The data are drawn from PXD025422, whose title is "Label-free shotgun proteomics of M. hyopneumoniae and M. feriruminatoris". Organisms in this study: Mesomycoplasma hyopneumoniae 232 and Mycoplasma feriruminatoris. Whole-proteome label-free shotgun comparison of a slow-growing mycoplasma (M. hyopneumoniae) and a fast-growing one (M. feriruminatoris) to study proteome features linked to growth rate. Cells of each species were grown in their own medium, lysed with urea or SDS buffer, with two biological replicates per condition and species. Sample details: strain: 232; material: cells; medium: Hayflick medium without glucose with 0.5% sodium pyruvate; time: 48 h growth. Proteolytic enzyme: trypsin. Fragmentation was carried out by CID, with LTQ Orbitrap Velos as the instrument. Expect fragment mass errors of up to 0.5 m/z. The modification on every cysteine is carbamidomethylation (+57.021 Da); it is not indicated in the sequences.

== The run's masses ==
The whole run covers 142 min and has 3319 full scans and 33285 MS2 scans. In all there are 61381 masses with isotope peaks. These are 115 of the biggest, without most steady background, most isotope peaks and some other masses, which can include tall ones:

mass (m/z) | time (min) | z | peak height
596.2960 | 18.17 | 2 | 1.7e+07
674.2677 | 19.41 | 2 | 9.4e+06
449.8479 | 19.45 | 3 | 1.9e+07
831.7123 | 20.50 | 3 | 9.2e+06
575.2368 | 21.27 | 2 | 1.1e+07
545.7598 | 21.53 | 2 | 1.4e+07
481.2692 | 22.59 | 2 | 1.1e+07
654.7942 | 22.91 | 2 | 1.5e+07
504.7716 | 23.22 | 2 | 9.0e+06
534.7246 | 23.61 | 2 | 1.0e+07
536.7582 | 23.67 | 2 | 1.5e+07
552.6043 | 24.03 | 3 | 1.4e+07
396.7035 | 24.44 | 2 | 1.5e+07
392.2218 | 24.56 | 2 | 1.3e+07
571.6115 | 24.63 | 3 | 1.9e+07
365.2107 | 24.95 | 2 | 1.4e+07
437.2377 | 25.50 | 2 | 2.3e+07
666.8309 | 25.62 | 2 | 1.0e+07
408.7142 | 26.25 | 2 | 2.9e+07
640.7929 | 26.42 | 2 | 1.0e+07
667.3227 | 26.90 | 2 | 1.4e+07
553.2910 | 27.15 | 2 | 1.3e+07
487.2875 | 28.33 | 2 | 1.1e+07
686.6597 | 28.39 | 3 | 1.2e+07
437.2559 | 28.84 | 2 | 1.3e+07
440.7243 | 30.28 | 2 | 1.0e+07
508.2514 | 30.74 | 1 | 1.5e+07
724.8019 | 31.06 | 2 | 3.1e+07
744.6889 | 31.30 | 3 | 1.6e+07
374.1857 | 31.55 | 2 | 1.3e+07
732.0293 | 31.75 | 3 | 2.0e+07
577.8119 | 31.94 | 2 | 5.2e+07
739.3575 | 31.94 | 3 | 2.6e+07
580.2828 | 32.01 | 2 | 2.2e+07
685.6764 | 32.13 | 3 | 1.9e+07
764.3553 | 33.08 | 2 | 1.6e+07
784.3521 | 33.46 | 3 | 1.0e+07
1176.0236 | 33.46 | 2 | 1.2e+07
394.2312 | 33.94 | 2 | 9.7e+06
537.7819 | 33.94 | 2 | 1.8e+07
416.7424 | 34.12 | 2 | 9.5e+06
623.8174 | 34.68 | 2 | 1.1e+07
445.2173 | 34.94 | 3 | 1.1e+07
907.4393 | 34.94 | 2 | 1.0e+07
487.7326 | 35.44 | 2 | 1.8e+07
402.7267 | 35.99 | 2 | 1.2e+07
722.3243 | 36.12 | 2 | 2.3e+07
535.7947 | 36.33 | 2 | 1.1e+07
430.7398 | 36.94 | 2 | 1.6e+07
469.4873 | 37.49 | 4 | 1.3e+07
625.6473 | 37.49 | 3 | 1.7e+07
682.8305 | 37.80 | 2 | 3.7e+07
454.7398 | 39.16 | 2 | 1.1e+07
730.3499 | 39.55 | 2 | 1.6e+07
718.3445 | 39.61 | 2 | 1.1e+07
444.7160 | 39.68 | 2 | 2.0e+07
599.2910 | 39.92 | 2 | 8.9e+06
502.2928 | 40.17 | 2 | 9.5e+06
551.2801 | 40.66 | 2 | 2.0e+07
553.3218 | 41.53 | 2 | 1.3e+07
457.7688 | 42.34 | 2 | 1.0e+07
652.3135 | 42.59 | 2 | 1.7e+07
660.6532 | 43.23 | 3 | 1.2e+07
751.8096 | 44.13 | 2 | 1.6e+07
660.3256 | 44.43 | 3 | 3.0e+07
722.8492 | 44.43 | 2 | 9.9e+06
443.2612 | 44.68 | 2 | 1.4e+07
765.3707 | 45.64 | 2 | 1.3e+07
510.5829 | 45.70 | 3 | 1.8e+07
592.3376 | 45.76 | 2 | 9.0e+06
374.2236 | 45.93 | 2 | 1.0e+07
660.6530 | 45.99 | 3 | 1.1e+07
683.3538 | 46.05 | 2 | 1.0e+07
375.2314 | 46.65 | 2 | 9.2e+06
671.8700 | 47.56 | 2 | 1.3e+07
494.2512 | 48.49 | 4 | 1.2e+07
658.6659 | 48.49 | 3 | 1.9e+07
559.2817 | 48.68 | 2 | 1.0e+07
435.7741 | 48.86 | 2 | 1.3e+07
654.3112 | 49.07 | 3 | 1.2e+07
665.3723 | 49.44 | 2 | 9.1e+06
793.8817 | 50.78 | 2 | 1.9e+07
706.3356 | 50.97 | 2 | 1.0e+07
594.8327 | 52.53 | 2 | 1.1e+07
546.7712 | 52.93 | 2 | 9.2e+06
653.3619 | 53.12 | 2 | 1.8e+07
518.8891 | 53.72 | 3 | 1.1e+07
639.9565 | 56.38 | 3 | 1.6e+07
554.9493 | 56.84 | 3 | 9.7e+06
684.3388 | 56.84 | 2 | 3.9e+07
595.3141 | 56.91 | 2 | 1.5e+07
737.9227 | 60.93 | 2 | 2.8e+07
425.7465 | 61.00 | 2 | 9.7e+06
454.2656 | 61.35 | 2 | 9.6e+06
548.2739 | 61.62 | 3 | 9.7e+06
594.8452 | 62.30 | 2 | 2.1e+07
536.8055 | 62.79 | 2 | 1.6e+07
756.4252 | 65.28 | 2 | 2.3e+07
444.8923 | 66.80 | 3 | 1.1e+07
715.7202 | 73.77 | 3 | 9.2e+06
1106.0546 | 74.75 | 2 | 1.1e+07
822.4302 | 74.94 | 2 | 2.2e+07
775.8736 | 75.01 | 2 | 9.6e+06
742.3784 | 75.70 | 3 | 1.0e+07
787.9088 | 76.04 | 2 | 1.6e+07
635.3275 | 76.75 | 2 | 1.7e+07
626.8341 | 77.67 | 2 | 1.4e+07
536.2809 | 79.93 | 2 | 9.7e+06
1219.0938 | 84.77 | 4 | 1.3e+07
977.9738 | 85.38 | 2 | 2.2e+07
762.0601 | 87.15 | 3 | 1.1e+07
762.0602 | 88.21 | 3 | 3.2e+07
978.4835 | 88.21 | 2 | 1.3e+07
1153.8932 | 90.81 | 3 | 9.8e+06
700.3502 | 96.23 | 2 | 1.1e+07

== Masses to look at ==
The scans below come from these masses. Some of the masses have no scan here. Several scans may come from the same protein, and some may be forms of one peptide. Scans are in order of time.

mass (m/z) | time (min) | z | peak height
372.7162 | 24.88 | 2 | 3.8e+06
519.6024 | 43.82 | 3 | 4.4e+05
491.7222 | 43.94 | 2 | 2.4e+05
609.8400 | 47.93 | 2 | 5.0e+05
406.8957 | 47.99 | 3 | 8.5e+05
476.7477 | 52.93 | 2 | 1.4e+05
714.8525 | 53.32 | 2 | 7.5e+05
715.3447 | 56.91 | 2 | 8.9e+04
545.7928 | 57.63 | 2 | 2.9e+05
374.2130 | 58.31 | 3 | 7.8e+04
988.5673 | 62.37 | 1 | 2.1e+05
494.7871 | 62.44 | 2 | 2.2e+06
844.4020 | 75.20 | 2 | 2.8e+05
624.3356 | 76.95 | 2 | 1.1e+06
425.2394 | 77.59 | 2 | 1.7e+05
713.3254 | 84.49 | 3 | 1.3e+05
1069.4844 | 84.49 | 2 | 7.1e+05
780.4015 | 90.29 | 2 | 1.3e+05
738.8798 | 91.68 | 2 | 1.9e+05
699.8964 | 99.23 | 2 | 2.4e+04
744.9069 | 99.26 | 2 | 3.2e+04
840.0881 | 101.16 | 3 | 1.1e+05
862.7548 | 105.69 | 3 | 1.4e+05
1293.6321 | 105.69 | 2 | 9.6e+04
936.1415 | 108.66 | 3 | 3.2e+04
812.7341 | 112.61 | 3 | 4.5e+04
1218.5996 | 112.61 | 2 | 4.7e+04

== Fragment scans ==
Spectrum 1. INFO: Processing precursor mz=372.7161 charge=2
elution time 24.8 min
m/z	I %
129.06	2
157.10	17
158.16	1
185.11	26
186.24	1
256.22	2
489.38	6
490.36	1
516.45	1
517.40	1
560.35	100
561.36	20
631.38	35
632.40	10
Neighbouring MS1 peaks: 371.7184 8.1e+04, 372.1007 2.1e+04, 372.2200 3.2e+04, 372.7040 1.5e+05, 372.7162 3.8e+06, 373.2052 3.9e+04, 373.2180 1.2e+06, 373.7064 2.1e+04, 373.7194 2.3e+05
Fragment annotation: y4 (489.38); y5 +A (560.35); y6 +A (631.38); b2 +IA (185.11); b3 +A (256.22); a2 (157.10); y4 13C (490.36); y5 13C (561.36); y6 13C (632.40)
Putative IDs:
1) IAADLNK, probability 98%
From: Uncharacterized protein (mhp385, Q600R9, Mesomycoplasma hyopneumoniae)

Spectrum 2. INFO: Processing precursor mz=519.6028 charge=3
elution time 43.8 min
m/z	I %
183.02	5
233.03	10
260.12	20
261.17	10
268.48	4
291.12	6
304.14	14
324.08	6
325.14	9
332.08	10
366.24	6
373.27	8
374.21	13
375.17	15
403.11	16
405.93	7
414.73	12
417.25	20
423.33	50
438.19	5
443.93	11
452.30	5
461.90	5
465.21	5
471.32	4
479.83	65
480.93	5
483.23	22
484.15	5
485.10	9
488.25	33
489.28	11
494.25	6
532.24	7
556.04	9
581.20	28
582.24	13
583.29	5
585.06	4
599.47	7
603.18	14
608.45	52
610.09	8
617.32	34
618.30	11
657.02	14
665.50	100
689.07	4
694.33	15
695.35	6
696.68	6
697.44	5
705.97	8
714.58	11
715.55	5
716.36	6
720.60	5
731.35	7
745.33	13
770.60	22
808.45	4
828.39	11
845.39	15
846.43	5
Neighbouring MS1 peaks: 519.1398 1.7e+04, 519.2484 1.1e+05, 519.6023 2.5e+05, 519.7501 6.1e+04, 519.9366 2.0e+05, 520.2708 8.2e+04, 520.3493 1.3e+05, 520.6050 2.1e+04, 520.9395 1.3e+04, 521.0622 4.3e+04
Fragment annotation: y3 +ARK (374.21); y5 +NE (617.32); y6 +N (731.35); y6 2+ (366.24); y7 +N (845.39); y7 2+ (423.33); y8 2+ +I (479.83); y10 2+ +WA (608.45); y11 2+ +N (665.50); b3-H2O (324.08); b3-NH3 (325.14); b5-H2O (581.20); b6-H2O (694.33); y5 13C (618.30); y7 13C (846.43)
Putative IDs:
1) QVNWAINNNEARK, probability 98%
From: Uncharacterized protein (mhp385, Q600R9, Mesomycoplasma hyopneumoniae)

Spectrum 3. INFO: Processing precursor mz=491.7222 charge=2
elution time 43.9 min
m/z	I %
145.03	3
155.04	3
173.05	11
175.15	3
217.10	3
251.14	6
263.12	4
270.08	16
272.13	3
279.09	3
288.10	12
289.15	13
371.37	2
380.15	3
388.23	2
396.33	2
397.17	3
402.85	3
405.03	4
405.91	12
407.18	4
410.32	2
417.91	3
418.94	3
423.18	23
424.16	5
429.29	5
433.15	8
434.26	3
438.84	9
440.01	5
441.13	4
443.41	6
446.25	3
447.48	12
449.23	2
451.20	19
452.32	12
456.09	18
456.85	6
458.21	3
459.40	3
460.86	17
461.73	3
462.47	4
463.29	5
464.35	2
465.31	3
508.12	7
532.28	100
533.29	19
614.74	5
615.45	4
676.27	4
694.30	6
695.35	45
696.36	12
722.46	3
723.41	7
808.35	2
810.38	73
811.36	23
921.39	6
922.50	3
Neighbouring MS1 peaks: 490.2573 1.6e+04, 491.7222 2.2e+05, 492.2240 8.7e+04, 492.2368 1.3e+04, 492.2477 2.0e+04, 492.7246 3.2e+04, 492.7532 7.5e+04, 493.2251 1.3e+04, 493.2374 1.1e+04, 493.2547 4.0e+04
Fragment annotation: y1 +R (175.15); y2 +N (289.15); y4 +GW (532.28); y5 +Y (695.35); y6 +D (810.38); y6 2+ (405.91); y7 2+ +T (456.09); b2 +AT (173.05); b3 +D (288.10); b4 +Y (451.20); b5 +G (508.12); b6 +W (694.30); b7 +N (808.35); y2-NH3 (272.13); y3-NH3 (458.21); b2-H2O (155.04); b3-H2O (270.08); b4-H2O (433.15); b6-H2O (676.27); a2 (145.03); a4 (423.18); b4-H2O 13C (434.26); y4 13C (533.29); y5 13C (696.36); y6 13C (811.36)
Putative IDs:
1) ATDYGWNR, probability 99%
From: Uncharacterized protein (mhp385, Q600R9, Mesomycoplasma hyopneumoniae)

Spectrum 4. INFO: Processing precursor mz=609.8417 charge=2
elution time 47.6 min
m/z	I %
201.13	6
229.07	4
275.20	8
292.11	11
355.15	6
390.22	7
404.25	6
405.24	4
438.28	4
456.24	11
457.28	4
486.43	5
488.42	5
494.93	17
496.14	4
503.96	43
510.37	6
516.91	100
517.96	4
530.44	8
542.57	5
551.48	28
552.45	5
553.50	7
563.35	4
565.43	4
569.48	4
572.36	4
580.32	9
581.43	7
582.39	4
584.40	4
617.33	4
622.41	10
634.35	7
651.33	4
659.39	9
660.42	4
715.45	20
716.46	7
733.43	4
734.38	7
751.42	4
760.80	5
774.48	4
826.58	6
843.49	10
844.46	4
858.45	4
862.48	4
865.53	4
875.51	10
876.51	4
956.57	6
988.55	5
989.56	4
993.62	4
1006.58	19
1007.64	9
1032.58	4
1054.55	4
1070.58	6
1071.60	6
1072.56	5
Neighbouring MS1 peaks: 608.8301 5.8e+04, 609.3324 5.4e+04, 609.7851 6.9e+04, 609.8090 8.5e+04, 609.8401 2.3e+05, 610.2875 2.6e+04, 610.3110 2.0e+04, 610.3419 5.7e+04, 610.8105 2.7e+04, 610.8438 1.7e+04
Fragment annotation: y2 +KK (275.20); y3 +D (390.22); y6 +LPD (715.45); y7 +Q (843.49); y8 +Y (1006.58); y8 2+ (503.96); b5 (617.33); y5-H2O (584.40); y8-H2O (988.55); y8-H2O 2+ (494.93); b9-H2O (1054.55); y6 13C (716.46); y7 13C (844.46); y8 13C (1007.64)
Putative IDs:
1) LVYQLPDDKK, probability 99%
From: Uncharacterized protein (mhp385, Q600R9, Mesomycoplasma hyopneumoniae)

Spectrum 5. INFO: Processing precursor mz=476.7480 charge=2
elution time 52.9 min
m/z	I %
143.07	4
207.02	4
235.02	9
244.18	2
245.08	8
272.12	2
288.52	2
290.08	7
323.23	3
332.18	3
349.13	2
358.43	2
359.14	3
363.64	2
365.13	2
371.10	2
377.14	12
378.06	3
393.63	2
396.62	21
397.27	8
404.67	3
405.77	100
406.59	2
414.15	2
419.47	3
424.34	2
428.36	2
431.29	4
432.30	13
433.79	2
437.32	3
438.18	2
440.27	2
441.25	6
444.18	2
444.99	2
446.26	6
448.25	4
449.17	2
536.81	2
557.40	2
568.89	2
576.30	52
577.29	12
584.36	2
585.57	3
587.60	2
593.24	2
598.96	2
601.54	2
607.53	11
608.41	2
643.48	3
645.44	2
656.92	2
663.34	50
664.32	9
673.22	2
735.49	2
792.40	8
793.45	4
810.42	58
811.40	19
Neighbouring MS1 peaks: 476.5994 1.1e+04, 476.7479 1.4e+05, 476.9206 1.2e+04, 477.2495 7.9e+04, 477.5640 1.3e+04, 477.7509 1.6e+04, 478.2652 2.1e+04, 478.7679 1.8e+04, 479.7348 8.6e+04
Fragment annotation: y5 (576.30); y6 +S (663.34); y6 2+ (332.18); y7 +F (810.42); y7 2+ (405.77); y8 2+ +A (441.25); b2 +AA (143.07); b3 +F (290.08); b4 +S (377.14); y7-H2O (792.40); y7-H2O 2+ (396.62); y8-H2O 2+ (432.30); b4-H2O (359.14); a4 (349.13); a5 (446.26); b4 13C (378.06); y5 13C (577.29); y6 13C (664.32); y7 13C (811.40)
Putative IDs:
1) AAFSPNFAK, probability 99%
From: Uncharacterized protein (mhp385, Q600R9, Mesomycoplasma hyopneumoniae)

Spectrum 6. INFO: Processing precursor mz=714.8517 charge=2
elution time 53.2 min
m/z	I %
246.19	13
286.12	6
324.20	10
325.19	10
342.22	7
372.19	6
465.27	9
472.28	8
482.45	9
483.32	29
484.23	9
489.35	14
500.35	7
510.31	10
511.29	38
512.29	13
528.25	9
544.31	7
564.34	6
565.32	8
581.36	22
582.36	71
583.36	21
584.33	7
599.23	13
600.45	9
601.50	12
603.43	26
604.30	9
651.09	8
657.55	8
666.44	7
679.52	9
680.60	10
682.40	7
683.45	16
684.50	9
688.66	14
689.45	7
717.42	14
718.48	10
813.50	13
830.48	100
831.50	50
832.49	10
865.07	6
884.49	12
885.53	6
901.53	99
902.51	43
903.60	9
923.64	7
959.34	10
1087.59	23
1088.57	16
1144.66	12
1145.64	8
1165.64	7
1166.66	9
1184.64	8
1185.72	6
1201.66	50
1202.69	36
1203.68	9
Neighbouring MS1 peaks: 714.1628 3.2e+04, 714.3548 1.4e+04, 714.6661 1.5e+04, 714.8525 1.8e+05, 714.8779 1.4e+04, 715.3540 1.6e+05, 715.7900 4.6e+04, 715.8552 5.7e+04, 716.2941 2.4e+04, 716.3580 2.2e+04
Against scan 2, the neutral mass is about 128.10 Da lighter. Shifted by that mass, divided by the ion's charge: that scan's y3 to 246.19 (y2 here), y5 to 489.35 (y4 here), y6 to 603.43 (y5 here), y7 to 717.42 (y6 here), y10 2+ to 544.31 (y9 2+ here).
Fragment annotation: y2 +AR (246.19); y4 +NE (489.35); y5 +N (603.43); y6 +N (717.42); y7 +I (830.48); y8 +A (901.53); y9 +W (1087.59); y9 2+ (544.31); y10 +N (1201.66); y10 2+ (601.50); y11 2+ +V (651.09); b3 +QVN (342.22); b4 +W (528.25); b5 +A (599.23); y4-NH3 (472.28); y7-NH3 (813.50); y8-NH3 (884.49); y10-NH3 (1184.64); b3-H2O (324.20); b3-NH3 (325.19); b4-H2O (510.31); b4-NH3 (511.29); b5-H2O (581.36); b5-NH3 (582.36); b8-NH3 (923.64); b10-H2O (1165.64); b10-NH3 (1166.66); a4 (500.35); b4-NH3 13C (512.29); b5-NH3 13C (583.36); y5 13C (604.30); y7 13C (831.50); y8-NH3 13C (885.53); y8 13C (902.51); y9 13C (1088.57); y10-NH3 13C (1185.72); y10 13C (1202.69)
Putative IDs:
1) QVNWAINNNEAR, probability 99%
From: Uncharacterized protein (mhp385, Q600R9, Mesomycoplasma hyopneumoniae)

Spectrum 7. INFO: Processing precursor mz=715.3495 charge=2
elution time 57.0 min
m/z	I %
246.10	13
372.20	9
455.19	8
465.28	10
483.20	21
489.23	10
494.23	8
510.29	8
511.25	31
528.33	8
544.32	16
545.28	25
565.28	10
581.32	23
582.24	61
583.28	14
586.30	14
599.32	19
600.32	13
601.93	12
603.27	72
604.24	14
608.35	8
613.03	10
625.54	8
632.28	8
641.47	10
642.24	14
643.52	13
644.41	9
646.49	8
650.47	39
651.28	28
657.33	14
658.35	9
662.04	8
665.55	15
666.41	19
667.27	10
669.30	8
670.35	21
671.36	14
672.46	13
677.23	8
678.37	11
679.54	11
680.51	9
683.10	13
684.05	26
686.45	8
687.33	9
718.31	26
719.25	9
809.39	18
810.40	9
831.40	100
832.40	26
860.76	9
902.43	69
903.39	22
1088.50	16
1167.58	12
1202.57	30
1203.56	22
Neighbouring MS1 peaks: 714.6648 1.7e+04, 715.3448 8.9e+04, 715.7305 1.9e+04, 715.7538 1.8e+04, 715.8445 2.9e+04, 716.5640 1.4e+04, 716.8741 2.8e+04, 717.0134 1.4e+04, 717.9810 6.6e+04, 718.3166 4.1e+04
Against scan 6, the neutral mass is about 1.00 Da heavier. The peaks in common include that scan's b4, b5, y2, y4, y5 and y10 2+.
Fragment annotation: y2 +AR (246.10); y4 +NE (489.23); y5 +N (603.27); y6 +N(deam) (718.31); y7 +I (831.40); y8 +A (902.43); y9 +W (1088.50); y10 +N (1202.57); y10 2+ (601.93); b4 (528.33); b5 +A (599.32); y5-NH3 (586.30); b4-H2O (510.29); b4-NH3 (511.25); b5-H2O (581.32); b5-NH3 (582.24); b7-H2O (809.39); b10-NH3 (1167.58); b5-NH3 13C (583.28); y5 13C (604.24); y6 13C (719.25); y7 13C (832.40); y8 13C (903.39); y10 13C (1203.56)
Putative IDs:
1) QVNWAIN(deam)NNEAR, probability 95%
From: Uncharacterized protein (mhp385, Q600R9, Mesomycoplasma hyopneumoniae)

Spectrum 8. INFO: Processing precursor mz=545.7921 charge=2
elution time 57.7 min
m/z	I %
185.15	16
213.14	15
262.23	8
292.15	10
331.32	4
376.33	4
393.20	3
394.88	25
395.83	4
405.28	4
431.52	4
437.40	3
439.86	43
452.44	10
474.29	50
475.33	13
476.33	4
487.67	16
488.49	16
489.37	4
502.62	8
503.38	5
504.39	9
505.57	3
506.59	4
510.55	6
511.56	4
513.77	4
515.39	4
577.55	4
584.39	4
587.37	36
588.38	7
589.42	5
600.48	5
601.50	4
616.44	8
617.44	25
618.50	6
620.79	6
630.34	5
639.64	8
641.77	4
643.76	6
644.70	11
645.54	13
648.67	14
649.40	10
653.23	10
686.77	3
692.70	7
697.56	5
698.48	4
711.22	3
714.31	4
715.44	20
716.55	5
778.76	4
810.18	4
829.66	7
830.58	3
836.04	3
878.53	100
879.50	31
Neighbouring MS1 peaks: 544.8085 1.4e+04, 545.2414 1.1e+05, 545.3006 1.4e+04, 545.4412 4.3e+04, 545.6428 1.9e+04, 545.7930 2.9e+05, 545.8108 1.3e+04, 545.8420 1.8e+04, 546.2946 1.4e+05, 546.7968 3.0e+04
Against scan 4, the neutral mass is about 128.10 Da lighter. The peaks in common include that scan's b5. Moved by the same mass, divided by the ion's charge: that scan's y3 to 262.23 (y2 here), y6 to 587.37 (y5 here), y7 to 715.44 (y6 here), y8 to 878.53 (y7 here), y8 2+ to 439.86 (y7 2+ here).
Fragment annotation: y2 +DK (262.23); y4 +PD (474.29); y5 +L (587.37); y6 +Q (715.44); y7 +Y (878.53); y7 2+ (439.86); b2 +LV (213.14); b3 +Y (376.33); b4 +Q (504.39); b5 +L (617.44); b7 +PD (829.66); b5-NH3 (600.48); a2 (185.15); y4 13C (475.33); b4 13C (505.57); y5 13C (588.38); b5 13C (618.50); y6 13C (716.55); b7 13C (830.58); y7 13C (879.50)
Putative IDs:
1) LVYQLPDDK, probability 99%
From: Uncharacterized protein (mhp385, Q600R9, Mesomycoplasma hyopneumoniae)

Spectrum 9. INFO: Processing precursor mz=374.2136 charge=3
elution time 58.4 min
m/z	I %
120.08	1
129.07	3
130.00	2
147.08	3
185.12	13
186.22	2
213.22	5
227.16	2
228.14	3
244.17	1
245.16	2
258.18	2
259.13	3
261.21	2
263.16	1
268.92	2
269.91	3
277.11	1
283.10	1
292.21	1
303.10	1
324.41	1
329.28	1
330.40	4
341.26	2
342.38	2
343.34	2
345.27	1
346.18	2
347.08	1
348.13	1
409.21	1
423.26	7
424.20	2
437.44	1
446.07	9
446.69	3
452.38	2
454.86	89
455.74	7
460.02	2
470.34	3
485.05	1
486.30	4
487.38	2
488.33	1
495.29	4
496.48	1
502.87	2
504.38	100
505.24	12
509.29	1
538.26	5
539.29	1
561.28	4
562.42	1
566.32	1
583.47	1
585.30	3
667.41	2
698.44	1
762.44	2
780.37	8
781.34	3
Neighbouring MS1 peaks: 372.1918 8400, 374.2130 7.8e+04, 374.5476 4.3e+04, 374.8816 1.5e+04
Fragment annotation: y1 +K (147.08); y4 +DFE (538.26); y6 +LE (780.37); y7 2+ +K (454.86); y8 2+ +V (504.38); b2 +LV (213.22); y1-H2O (129.07); y2-NH3 (259.13); y8-H2O 2+ (495.29); a2 (185.12); y7-H2O 2+ or y7-NH3 2+ (446.07); y4 13C (539.29); y6 13C (781.34)
Putative IDs:
1) LVKLEDFEK, probability 99%
From: Uncharacterized protein (mhp385, Q600R9, Mesomycoplasma hyopneumoniae)

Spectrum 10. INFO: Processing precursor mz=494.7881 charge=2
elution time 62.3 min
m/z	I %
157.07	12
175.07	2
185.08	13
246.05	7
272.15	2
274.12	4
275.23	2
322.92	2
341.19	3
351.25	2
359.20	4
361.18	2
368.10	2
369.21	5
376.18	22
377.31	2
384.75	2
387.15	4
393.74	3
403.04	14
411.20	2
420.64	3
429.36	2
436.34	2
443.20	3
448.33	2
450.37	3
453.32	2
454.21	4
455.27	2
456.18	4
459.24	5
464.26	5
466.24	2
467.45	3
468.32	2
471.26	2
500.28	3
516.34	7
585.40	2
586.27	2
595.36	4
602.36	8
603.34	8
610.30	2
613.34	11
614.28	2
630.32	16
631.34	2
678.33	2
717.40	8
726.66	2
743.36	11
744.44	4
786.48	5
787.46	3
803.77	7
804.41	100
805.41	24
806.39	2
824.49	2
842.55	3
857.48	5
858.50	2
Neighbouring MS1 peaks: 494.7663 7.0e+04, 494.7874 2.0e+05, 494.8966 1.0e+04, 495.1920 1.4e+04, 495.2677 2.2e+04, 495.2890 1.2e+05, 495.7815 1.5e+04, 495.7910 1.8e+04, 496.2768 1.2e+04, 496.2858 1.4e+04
Fragment annotation: y3 +TQK (376.18); y5 +LL (602.36); y6 +D (717.40); y7 +S (804.41); y7 2+ (403.04); y8 2+ +I (459.24); b2 +AI (185.08); b3 +S (272.15); b4 +D (387.15); b5 +L (500.28); b6 +L (613.34); b8 +TQ (842.55); y4-H2O (471.26); y7-H2O (786.48); b4-H2O (369.21); b6-H2O (595.36); b8-H2O (824.49); a2 (157.07); y3 13C (377.31); b6 13C (614.28); y7 13C (805.41)
Putative IDs:
1) AISDLLTQK, probability 95%
From: Uncharacterized protein (mhp385, Q600R9, Mesomycoplasma hyopneumoniae)

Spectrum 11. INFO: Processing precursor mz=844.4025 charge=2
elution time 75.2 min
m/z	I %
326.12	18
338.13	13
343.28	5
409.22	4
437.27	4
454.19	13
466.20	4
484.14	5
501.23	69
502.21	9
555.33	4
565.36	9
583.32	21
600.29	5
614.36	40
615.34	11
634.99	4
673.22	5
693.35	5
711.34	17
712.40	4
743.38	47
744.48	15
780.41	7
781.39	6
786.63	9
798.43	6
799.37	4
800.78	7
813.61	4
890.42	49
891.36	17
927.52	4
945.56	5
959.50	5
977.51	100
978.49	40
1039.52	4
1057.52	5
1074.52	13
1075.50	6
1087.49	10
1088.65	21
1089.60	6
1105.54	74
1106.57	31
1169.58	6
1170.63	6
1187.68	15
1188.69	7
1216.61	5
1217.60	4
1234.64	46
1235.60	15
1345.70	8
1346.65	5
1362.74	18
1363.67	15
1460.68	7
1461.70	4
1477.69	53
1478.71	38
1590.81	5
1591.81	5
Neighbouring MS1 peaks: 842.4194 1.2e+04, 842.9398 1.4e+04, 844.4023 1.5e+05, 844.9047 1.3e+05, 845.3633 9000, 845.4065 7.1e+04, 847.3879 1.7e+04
Fragment annotation: y2 +YR (338.13); y3 +Y (501.23); y4 +I (614.36); y5 +E (743.38); y6 +F (890.42); y7 +S (977.51); y8 +Q (1105.54); y9 +E (1234.64); y10 +Q (1362.74); y11 +D (1477.69); y12 +L (1590.81); b3 +PLD (326.12); b4 +Q (454.19); b5 +E (583.32); b6 +Q (711.34); b7 +S (798.43); b8 +F (945.56); b9 +E (1074.52); b10 +I (1187.68); y3-NH3 (484.14); y7-H2O (959.50); y8-H2O (1087.49); y9-H2O (1216.61); y10-NH3 (1345.70); y11-NH3 (1460.68); b4-NH3 (437.27); b5-H2O (565.36); b6-H2O (693.35); b7-H2O (780.41); b8-H2O (927.52); b9-NH3 (1057.52); b10-H2O (1169.58); a5 (555.33); y3 13C (502.21); y4 13C (615.34); b6 13C (712.40); y5 13C (744.48); y6 13C (891.36); y7 13C (978.49); b9 13C (1075.50); y8 13C (1106.57); b10 13C (1188.69); y9 13C (1235.60); y10-NH3 13C (1346.65); y10 13C (1363.67); y11-NH3 13C (1461.70); y11 13C (1478.71); y12 13C (1591.81)
Putative IDs:
1) PLDQEQSFEIYYR, probability 99%
From: Uncharacterized protein (mhp385, Q600R9, Mesomycoplasma hyopneumoniae)

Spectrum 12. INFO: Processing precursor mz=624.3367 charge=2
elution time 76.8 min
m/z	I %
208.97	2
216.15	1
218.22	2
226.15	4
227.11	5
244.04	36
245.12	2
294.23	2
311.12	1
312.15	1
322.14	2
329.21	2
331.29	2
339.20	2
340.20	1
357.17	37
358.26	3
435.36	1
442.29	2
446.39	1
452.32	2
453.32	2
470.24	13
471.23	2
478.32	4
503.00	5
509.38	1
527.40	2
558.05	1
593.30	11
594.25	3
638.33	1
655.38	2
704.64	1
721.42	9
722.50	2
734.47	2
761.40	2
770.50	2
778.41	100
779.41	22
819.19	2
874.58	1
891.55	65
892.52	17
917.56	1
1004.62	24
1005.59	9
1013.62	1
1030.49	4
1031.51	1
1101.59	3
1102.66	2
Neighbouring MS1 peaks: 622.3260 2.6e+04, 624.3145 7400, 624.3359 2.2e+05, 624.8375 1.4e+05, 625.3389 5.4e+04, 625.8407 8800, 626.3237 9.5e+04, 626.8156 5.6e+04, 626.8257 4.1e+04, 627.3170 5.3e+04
Fragment annotation: y3 +LAK (331.29); y4 +F (478.32); y5 +D (593.30); y6 +Q (721.42); y7 +G (778.41); y8 +L (891.55); y9 +I (1004.62); y9 2+ (503.00); b2 +DQ (244.04); b3 +I (357.17); b4 +L (470.24); b5 +G (527.40); b6 +Q (655.38); b9 +DFL (1030.49); b10 +A (1101.59); y7-NH3 (761.40); b2-H2O (226.15); b2-NH3 (227.11); b4-H2O (452.32); a4 (442.29); b3 13C (358.26); b4 13C (471.23); y5 13C (594.25); y6 13C (722.50); y7 13C (779.41); y8 13C (892.52); y9 13C (1005.59); b9 13C (1031.51); b10 13C (1102.66)
Putative IDs:
1) DQILGQDFLAK, probability 99%
From: Uncharacterized protein (mhp385, Q600R9, Mesomycoplasma hyopneumoniae)

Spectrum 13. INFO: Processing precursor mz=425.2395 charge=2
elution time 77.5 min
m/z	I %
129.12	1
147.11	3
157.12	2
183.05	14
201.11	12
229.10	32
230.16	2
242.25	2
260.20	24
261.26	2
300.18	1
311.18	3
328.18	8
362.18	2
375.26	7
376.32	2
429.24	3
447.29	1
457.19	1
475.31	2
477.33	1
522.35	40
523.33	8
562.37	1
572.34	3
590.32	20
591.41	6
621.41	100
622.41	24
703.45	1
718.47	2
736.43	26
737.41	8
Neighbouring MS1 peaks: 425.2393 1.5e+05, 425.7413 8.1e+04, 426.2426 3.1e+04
Fragment annotation: y1 +K (147.11); y2 +L (260.20); y3 +D (375.26); y4 +F (522.35); y5 +V (621.41); y6 +D (736.43); b2 +LD (229.10); b3 +V (328.18); b4 +F (475.31); b5 +D (590.32); b6 +L (703.45); y6-H2O (718.47); b5-H2O (572.34); a2 (201.11); y3 13C (376.32); y4 13C (523.33); b5 13C (591.41); y5 13C (622.41); y6 13C (737.41)
Putative IDs:
1) LDVFDLK, probability 99%
From: Uncharacterized protein (mhp385, Q600R9, Mesomycoplasma hyopneumoniae)

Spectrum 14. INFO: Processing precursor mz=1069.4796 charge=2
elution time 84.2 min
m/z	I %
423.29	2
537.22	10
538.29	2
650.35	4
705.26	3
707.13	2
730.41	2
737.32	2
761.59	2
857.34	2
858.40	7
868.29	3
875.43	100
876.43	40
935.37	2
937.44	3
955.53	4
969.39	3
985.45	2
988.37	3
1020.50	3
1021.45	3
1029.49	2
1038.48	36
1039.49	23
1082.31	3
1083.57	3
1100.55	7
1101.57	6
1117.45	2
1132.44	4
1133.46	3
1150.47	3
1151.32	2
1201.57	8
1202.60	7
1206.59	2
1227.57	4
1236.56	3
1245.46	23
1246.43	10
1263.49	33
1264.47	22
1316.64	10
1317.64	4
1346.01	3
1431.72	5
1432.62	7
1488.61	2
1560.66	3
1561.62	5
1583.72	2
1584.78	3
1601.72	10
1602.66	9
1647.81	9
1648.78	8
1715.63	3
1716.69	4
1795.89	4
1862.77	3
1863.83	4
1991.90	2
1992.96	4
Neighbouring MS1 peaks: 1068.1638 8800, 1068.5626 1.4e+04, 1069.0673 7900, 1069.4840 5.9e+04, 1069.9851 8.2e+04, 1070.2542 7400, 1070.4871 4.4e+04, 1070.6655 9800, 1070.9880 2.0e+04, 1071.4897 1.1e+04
Fragment annotation: y3 +FEK (423.29); y4 +N (537.22); y5 +I (650.35); y7 +PQ (875.43); y8 +Y (1038.48); y9 +Y (1201.57); y10 +D (1316.64); y11 +D (1431.72); y12 +E (1560.66); y13 +S (1647.81); b8 (937.44); b9 +Y (1100.55); b10 +Y (1263.49); b12 +PQ (1488.61); b13 +I (1601.72); b14 +N (1715.63); b15 +F (1862.77); b16 +E (1991.90); y7-NH3 (858.40); y8-H2O (1020.50); y8-NH3 (1021.45); b10-H2O (1245.46); b13-H2O (1583.72); b13-NH3 (1584.78); y4 13C (538.29); y7 13C (876.43); y8 13C (1039.49); b9 13C (1101.57); y9 13C (1202.60); b10-H2O 13C (1246.43); b10 13C (1264.47); y10 13C (1317.64); b13 13C (1602.66); y13 13C (1648.78); b14 13C (1716.69)
Putative IDs:
1) ITEFSEDDYYPQINFEK, probability 99%
From: Uncharacterized protein (mhp385, Q600R9, Mesomycoplasma hyopneumoniae)

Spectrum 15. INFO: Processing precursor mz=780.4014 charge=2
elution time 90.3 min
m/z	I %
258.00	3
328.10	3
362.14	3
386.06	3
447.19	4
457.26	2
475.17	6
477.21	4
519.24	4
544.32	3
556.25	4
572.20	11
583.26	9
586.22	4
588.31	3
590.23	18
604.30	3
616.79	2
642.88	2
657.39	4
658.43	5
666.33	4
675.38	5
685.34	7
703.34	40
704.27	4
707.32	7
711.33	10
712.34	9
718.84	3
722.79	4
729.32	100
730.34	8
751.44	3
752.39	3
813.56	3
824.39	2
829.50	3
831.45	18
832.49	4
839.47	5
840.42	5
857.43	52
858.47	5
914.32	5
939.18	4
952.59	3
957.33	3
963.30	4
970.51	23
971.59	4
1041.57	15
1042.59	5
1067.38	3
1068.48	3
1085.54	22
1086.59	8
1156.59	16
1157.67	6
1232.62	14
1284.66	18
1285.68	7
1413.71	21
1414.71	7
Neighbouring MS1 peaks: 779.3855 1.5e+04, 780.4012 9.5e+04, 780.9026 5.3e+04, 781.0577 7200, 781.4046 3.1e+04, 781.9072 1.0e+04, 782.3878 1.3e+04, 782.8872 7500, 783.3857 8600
Against scan 13, this peptide measures about 710.32 Da heavier. Shared peaks include scan 13's b3, b4, b5 and b6. Moved by the same mass: that scan's y1 to 857.43 (y7 here), y2 to 970.51 (y8 here), y3 to 1085.54 (y9 here), y4 to 1232.62 (y10 here).
Fragment annotation: y4 (519.24); y6 +PL (729.32); y7 +K (857.43); y8 +L (970.51); y9 +D (1085.54); y10 +F (1232.62); y10 2+ (616.79); y11 2+ +V (666.33); b3 +LDV (328.10); b4 +F (475.17); b5 +D (590.23); b6 +L (703.34); b7 +K (831.45); b9 +PL (1041.57); b10 +D (1156.59); b11 +Q (1284.66); b12 +E (1413.71); y2-H2O (258.00); y3-H2O (386.06); y6-H2O (711.33); y7-H2O (839.47); b4-H2O (457.26); b5-H2O (572.20); b6-H2O (685.34); b7-H2O (813.56); a4 (447.19); a6 (675.38); b6 13C (704.27); y6 13C (730.34); b7 13C (832.49); y7 13C (858.47); y8 13C (971.59); b9 13C (1042.59); y9 13C (1086.59); b10 13C (1157.67); b11 13C (1285.68); b12 13C (1414.71)
Putative IDs:
1) LDVFDLKPLDQEQ, probability 99%
From: Uncharacterized protein (mhp385, Q600R9, Mesomycoplasma hyopneumoniae)

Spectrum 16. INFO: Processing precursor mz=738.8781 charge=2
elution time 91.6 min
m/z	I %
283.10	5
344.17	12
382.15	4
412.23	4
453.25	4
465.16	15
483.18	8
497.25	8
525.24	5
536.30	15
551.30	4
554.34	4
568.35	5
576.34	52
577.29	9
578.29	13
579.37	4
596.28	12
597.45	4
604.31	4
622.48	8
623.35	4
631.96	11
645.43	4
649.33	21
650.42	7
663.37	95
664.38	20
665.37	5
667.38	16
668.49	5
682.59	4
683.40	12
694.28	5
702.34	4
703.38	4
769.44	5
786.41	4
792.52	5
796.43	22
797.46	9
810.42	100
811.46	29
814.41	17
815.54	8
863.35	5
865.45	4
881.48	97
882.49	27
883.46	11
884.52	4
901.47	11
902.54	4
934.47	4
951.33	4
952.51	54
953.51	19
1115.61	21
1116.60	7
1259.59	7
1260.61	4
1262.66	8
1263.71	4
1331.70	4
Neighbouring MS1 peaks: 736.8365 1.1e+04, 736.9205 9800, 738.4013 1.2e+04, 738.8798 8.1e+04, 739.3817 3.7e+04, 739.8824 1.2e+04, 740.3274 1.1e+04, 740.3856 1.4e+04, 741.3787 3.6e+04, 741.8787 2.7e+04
Compared with scan 5, this peptide measures about 524.26 Da heavier. The peaks in common include that scan's y5, y6 and y7. Moved by the same mass: that scan's b2 to 667.38 (b6 here), b3 to 814.41 (b7 here), b4 to 901.47 (b8 here).
Fragment annotation: y5 (576.34); y6 +S (663.37); y7 +F (810.42); y8 +A (881.48); y9 +A (952.51); y10 +Y (1115.61); y11 +F (1262.66); y11 2+ (631.96); b4 (525.24); b5 +A (596.28); b6 +A (667.38); b7 +F (814.41); b8 +S (901.47); b11 +PNF (1259.59); y6-H2O (645.43); y7-H2O (792.52); y9-H2O (934.47); b3-H2O (344.17); b5-H2O (578.29); b6-H2O (649.33); b7-H2O (796.43); a4 (497.25); a5 (568.35); a7 (786.41); y5 13C (577.29); b5-H2O 13C (579.37); b5 13C (597.45); b6-H2O 13C (650.42); y6 13C (664.38); b6 13C (668.49); b7-H2O 13C (797.46); y7 13C (811.46); b7 13C (815.54); y8 13C (882.49); b8 13C (902.54); y9 13C (953.51); y10 13C (1116.60); b11 13C (1260.61); y11 13C (1263.71)
Putative IDs:
1) LTFYAAFSPNFAK, probability 99%
From: Uncharacterized protein (mhp385, Q600R9, Mesomycoplasma hyopneumoniae)

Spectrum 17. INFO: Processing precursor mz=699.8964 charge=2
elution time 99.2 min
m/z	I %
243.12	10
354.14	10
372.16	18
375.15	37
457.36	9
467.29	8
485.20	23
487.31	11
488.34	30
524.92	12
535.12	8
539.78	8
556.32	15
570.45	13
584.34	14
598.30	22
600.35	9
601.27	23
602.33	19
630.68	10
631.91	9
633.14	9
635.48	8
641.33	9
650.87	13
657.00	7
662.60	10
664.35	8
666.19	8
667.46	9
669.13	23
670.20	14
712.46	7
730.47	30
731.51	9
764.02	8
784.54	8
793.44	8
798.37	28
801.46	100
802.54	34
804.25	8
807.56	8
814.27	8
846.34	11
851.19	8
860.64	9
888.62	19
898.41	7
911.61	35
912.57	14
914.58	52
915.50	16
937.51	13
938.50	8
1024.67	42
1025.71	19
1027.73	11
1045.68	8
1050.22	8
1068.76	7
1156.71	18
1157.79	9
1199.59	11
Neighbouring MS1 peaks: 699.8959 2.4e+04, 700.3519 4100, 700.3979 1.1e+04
Fragment annotation: y3 +NNK (375.15); y4 +L (488.34); y5 +I (601.27); y6 +E (730.47); y7 +A (801.46); y8 +I (914.58); y9 +I (1027.73); y10 +E (1156.71); b2 +LE (243.12); b3 +E (372.16); b4 +I (485.20); b5 +I (598.30); b7 +AE (798.37); b8 +I (911.61); b9 +L (1024.67); y5-NH3 (584.34); y6-H2O (712.46); y7-NH3 (784.54); b3-H2O (354.14); b4-H2O (467.29); y6 13C (731.51); y7 13C (802.54); b8 13C (912.57); y8 13C (915.50); b9 13C (1025.71); y10 13C (1157.79)
Putative IDs:
1) LEEIIAEILNNK, probability 99%
From: Uncharacterized protein (mhp385, Q600R9, Mesomycoplasma hyopneumoniae)

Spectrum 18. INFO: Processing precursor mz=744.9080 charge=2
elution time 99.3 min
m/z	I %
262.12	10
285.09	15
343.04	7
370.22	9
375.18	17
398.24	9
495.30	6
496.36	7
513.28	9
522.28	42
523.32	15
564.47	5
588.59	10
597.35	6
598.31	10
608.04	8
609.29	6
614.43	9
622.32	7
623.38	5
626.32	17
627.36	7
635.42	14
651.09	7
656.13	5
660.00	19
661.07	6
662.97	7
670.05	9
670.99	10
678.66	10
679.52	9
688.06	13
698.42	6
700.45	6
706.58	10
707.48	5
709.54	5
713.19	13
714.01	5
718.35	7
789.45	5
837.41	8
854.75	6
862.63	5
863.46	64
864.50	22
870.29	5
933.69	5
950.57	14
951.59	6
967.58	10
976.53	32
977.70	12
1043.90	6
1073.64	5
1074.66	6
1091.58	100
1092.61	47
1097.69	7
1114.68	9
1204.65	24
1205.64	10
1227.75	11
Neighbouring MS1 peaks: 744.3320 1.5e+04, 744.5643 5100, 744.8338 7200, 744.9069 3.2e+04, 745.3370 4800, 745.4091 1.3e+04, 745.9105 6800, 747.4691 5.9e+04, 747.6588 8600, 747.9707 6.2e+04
Fragment annotation: y2 +DK (262.12); y3 +L (375.18); y4 +F (522.28); y5 +L (635.42); y7 +NN (863.46); y8 +L (976.53); y9 +D (1091.58); y10 +I (1204.65); y11 2+ +N (660.00); b3 +GIN (285.09); b4 +I (398.24); b5 +D (513.28); b6 +L (626.32); b9 +NNL (967.58); b10 +F (1114.68); b11 +L (1227.75); y9-H2O (1073.64); b5-H2O (495.30); b5-NH3 (496.36); b8-NH3 (837.41); b9-NH3 (950.57); b10-NH3 (1097.69); a4 (370.22); a6 (598.31); y4 13C (523.32); b6 13C (627.36); y7 13C (864.50); b9-NH3 13C (951.59); y8 13C (977.70); y9 13C (1092.61); y10 13C (1205.64)
Putative IDs:
1) GINIDLNNLFLDK, probability 99%
From: Uncharacterized protein (mhp385, Q600R9, Mesomycoplasma hyopneumoniae)

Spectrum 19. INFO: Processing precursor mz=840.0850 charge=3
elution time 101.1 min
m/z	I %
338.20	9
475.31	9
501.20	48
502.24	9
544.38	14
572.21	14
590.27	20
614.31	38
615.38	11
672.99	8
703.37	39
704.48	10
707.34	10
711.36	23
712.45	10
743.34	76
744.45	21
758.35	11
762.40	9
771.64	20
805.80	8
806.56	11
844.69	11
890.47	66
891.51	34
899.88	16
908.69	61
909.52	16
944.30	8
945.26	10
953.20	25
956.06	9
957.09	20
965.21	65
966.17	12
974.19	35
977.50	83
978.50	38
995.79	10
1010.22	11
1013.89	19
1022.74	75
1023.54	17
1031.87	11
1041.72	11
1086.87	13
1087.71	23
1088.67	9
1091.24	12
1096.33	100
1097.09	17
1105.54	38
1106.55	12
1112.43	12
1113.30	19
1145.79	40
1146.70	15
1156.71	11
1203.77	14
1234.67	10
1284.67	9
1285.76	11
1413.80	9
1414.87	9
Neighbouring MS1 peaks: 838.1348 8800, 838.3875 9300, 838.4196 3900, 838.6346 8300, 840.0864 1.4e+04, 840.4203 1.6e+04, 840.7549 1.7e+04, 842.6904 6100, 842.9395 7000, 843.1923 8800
Compared with scan 11, the neutral mass is about 830.44 Da heavier. Shared peaks include scan 11's y2, y3, y4, y5, y6, y7, y8 and y9. Shifted by that mass: scan 11's b3 to 1156.71 (b10 here), b4 to 1284.67 (b11 here), b5 to 1413.80 (b12 here).
Fragment annotation: y2 +YR (338.20); y3 +Y (501.20); y4 +I (614.31); y5 +E (743.34); y6 +F (890.47); y7 +S (977.50); y8 +Q (1105.54); y9 +E (1234.67); y13 2+ (844.69); y14 2+ +K (908.69); y15 2+ +L (965.21); y16 2+ +D (1022.74); y17 2+ +F (1096.33); y18 2+ +V (1145.79); b4 (475.31); b5 +D (590.27); b6 +L (703.37); b9 +KPL (1041.72); b10 +D (1156.71); b11 +Q (1284.67); b12 +E (1413.80); b12 2+ (707.34); b13 2+ +Q (771.64); b16 2+ +SFE (953.20); b18 2+ +IY (1091.24); y10-H2O 2+ (672.99); b5-H2O (572.21); b13-H2O 2+ (762.40); y3 13C (502.24); y4 13C (615.38); b6 13C (704.48); y5 13C (744.45); y6 13C (891.51); y7 13C (978.50); y8 13C (1106.55); b12 13C (1414.87)
Putative IDs:
1) LDVFDLKPLDQEQSFEIYYR, probability 99%
From: Uncharacterized protein (mhp385, Q600R9, Mesomycoplasma hyopneumoniae)

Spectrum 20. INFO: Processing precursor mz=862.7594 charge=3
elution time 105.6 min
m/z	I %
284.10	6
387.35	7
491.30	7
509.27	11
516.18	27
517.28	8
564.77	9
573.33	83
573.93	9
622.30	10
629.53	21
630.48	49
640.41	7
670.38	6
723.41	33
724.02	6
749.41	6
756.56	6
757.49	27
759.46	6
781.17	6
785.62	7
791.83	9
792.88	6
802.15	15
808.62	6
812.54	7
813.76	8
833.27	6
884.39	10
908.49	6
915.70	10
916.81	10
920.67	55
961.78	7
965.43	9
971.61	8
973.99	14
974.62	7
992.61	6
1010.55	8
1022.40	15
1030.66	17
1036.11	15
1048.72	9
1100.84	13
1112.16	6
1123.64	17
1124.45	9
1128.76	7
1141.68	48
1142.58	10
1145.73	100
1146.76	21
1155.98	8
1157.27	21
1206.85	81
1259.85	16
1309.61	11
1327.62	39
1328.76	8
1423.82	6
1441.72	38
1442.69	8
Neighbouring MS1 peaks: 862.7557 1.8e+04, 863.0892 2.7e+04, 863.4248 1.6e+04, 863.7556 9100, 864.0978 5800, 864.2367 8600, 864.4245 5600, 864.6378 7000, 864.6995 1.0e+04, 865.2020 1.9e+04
Fragment annotation: y3 +LVR (387.35); y5 +IE (629.53); y6 +Q (757.49); y7 +Y (920.67); y8 +Q (1048.72); y9 +P (1145.73); y9 2+ (573.33); y10 +N (1259.85); y10 2+ (630.48); y11 2+ +W (723.41); y13 2+ +GI (808.62); y15 2+ +ES (916.81); y16 2+ +D (973.99); y18 2+ +YL (1112.16); y19 2+ +S (1155.98); b5 (640.41); b7 +DE (884.39); b8 +S (971.61); b10 +GI (1141.68); b11 +W (1327.62); b12 +N (1441.72); b15 2+ +PQY (915.70); b17 2+ +QI (1036.11); b18 2+ +E (1100.84); b19 2+ +L (1157.27); b20 2+ +V (1206.85); y9-NH3 (1128.76); b4-H2O (509.27); b5-H2O (622.30); b9-H2O (1010.55); b10-H2O (1123.64); b11-H2O (1309.61); b12-H2O (1423.82); y17 2+ or y8-H2O (1030.66); b10-H2O 13C (1124.45); b10 13C (1142.58); y9 13C (1146.76); b11 13C (1328.76); b12 13C (1442.69)
Putative IDs:
1) EFSYLDESGIWNPQYQIELVR, probability 99%
From: Uncharacterized protein (mhp385, Q600R9, Mesomycoplasma hyopneumoniae)

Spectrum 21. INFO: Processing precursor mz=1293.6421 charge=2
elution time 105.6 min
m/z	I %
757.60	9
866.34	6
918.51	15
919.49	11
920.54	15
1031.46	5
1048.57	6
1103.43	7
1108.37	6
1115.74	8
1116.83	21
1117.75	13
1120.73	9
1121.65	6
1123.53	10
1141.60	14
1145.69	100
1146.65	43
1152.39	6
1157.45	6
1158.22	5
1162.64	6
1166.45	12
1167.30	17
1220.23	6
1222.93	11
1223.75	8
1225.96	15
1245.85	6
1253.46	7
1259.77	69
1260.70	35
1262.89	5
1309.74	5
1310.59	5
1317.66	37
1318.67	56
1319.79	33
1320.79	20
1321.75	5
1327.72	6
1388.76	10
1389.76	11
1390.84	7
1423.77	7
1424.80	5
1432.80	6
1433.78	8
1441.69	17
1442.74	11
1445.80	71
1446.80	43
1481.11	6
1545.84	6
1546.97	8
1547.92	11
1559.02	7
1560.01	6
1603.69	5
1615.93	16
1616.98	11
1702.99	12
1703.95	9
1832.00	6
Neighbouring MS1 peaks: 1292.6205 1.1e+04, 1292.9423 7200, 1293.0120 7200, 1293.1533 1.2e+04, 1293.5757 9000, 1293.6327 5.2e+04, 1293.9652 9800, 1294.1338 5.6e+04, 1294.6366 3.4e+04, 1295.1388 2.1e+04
Same neutral mass as scan 20, at another charge and at about the same time. Shared peaks include scan 20's b10, b11, b12, y6, y7, y8, y9 and y10.
Fragment annotation: y6 (757.60); y7 +Y (920.54); y8 +Q (1048.57); y9 +P (1145.69); y10 +N (1259.77); y11 +W (1445.80); y12 +I (1559.02); y13 +G (1615.93); y14 +S (1702.99); y15 +E (1832.00); b10 (1141.60); b11 +W (1327.72); b12 +N (1441.69); y20-H2O 2+ (1220.23); b7-H2O (866.34); b10-H2O (1123.53); b11-H2O (1309.74); b11-NH3 (1310.59); b12-H2O (1423.77); y9 13C (1146.65); y10 13C (1260.70); b12 13C (1442.74); y11 13C (1446.80); y12 13C (1560.01); y13 13C (1616.98); y14 13C (1703.95)
Putative IDs:
1) EFSYLDESGIWNPQYQIELVR, probability 90%
From: Uncharacterized protein (mhp385, Q600R9, Mesomycoplasma hyopneumoniae)

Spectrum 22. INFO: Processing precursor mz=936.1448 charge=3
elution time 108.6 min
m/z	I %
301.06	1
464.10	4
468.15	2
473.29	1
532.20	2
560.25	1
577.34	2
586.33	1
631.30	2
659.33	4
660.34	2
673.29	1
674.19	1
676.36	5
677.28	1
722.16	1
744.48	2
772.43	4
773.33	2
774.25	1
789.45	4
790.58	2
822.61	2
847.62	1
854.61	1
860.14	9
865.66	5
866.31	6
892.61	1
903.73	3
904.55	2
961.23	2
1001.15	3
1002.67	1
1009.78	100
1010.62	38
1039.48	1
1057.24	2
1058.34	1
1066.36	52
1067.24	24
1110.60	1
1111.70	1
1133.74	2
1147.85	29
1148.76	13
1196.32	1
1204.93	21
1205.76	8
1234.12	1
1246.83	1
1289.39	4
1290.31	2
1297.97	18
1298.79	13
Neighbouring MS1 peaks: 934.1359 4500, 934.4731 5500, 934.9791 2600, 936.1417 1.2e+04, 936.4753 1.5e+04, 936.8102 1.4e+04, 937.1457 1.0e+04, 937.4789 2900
Fragment annotation: y16 2+ (903.73); y17 2+ +D (961.23); y18 2+ +P (1009.78); y19 2+ +L (1066.36); y20 2+ +Y (1147.85); y21 2+ +N (1204.93); y22 2+ +W (1297.97); y22 3+ (865.66); b5 (676.36); b6 +L (789.45); b5-NH3 (659.33); b6-NH3 (772.43); b5-NH3 13C (660.34); b5 13C (677.28); b6-NH3 13C (773.33); b6 13C (790.58)
Putative IDs:
1) VIWNYLPDYSLANFANFSSSKLEK, probability 90%
From: Uncharacterized protein (mhp385, Q600R9, Mesomycoplasma hyopneumoniae)

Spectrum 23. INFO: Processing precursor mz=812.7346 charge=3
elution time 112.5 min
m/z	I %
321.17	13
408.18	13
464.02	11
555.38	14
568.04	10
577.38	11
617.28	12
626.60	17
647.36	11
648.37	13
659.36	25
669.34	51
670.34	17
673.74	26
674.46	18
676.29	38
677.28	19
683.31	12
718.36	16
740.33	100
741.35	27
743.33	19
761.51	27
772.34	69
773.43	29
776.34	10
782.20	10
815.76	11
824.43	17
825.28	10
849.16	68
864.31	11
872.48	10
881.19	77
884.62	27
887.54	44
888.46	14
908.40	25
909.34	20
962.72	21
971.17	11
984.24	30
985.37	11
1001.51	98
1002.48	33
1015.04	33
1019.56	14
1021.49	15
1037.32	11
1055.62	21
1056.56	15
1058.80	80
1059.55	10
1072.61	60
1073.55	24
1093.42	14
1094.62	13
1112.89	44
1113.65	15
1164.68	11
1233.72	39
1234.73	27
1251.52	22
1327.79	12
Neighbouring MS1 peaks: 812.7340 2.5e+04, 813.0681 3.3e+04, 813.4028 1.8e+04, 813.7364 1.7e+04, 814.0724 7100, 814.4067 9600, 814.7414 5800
Against scan 22, the neutral mass is about 370.23 Da lighter. Shared peaks include that scan's b5. Shifted by that mass, divided by the ion's charge: that scan's y17 2+ to 776.34 (y14 2+ here), y18 2+ to 824.43 (y15 2+ here), y19 2+ to 881.19 (y16 2+ here), y20 2+ to 962.72 (y17 2+ here), y21 2+ to 1019.56 (y18 2+ here).
Fragment annotation: y3 +SSK (321.17); y4 +S (408.18); y5 +F (555.38); y6 +N (669.34); y7 +A (740.33); y8 +F (887.54); y10 +AN (1072.61); y14 2+ (776.34); y15 2+ +P (824.43); y16 2+ +L (881.19); y17 2+ +Y (962.72); y18 2+ +N (1019.56); y19 2+ +W (1112.89); b5 (676.29); b9 (1164.68); b10 +S (1251.52); b10 2+ (626.60); b11 2+ +L (683.31); b14 2+ +ANF (849.16); b15 2+ +A (884.62); b17 2+ +NF (1015.04); b18 2+ +S (1058.80); b5-NH3 (659.36); b10-H2O 2+ (617.28); a5 (648.37); y13 2+ or b12 2+ (718.36); y9 or b8 (1001.51); y6 13C (670.34); b5 13C (677.28); y7 13C (741.35); y8 13C (888.46); y10 13C (1073.55)
Putative IDs:
1) VIWNYLPDYSLANFANFSSSK, probability 99%
From: Uncharacterized protein (mhp385, Q600R9, Mesomycoplasma hyopneumoniae)

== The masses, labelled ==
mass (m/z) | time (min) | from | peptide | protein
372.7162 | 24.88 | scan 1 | IAADLNK | mhp385
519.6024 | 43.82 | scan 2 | QVNWAINNNEARK | mhp385
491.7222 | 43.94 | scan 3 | ATDYGWNR | mhp385
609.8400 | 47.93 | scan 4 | LVYQLPDDKK | mhp385
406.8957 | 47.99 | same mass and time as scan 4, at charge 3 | LVYQLPDDKK | mhp385
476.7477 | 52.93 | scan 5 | AAFSPNFAK | mhp385
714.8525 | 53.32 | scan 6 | QVNWAINNNEAR | mhp385
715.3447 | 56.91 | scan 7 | QVNWAIN(deam)NNEAR | mhp385
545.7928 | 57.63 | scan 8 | LVYQLPDDK | mhp385
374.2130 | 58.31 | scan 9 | LVKLEDFEK | mhp385
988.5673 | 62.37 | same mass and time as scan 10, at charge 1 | AISDLLTQK | mhp385
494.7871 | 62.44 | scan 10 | AISDLLTQK | mhp385
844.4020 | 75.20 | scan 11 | PLDQEQSFEIYYR | mhp385
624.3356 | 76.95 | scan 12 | DQILGQDFLAK | mhp385
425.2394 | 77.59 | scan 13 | LDVFDLK | mhp385
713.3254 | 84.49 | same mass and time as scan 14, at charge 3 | ITEFSEDDYYPQINFEK | mhp385
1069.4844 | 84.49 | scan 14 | ITEFSEDDYYPQINFEK | mhp385
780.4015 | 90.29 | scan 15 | LDVFDLKPLDQEQ | mhp385
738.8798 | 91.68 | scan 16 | LTFYAAFSPNFAK | mhp385
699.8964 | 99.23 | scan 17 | LEEIIAEILNNK | mhp385
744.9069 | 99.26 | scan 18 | GINIDLNNLFLDK | mhp385
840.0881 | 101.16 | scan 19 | LDVFDLKPLDQEQSFEIYYR | mhp385
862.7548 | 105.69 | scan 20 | EFSYLDESGIWNPQYQIELVR | mhp385
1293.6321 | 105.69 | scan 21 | EFSYLDESGIWNPQYQIELVR | mhp385
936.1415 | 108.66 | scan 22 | VIWNYLPDYSLANFANFSSSKLEK | mhp385
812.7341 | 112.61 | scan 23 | VIWNYLPDYSLANFANFSSSK | mhp385
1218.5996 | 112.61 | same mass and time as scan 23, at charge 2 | VIWNYLPDYSLANFANFSSSK | mhp385

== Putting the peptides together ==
- Scans 1, 2, 3, 4, 5, 6, 7, 8, 9, 10, 11, 12, 13, 14, 15, 16, 17, 18, 19, 20, 21, 22 and 23: 21 peptides of Uncharacterized protein (mhp385, Q600R9, Mesomycoplasma hyopneumoniae). These scans cover residues 118-125, 128-190, 210-231, 239-282, 291-303, 305-311, 318-330 and 338-354 of its 988 residues.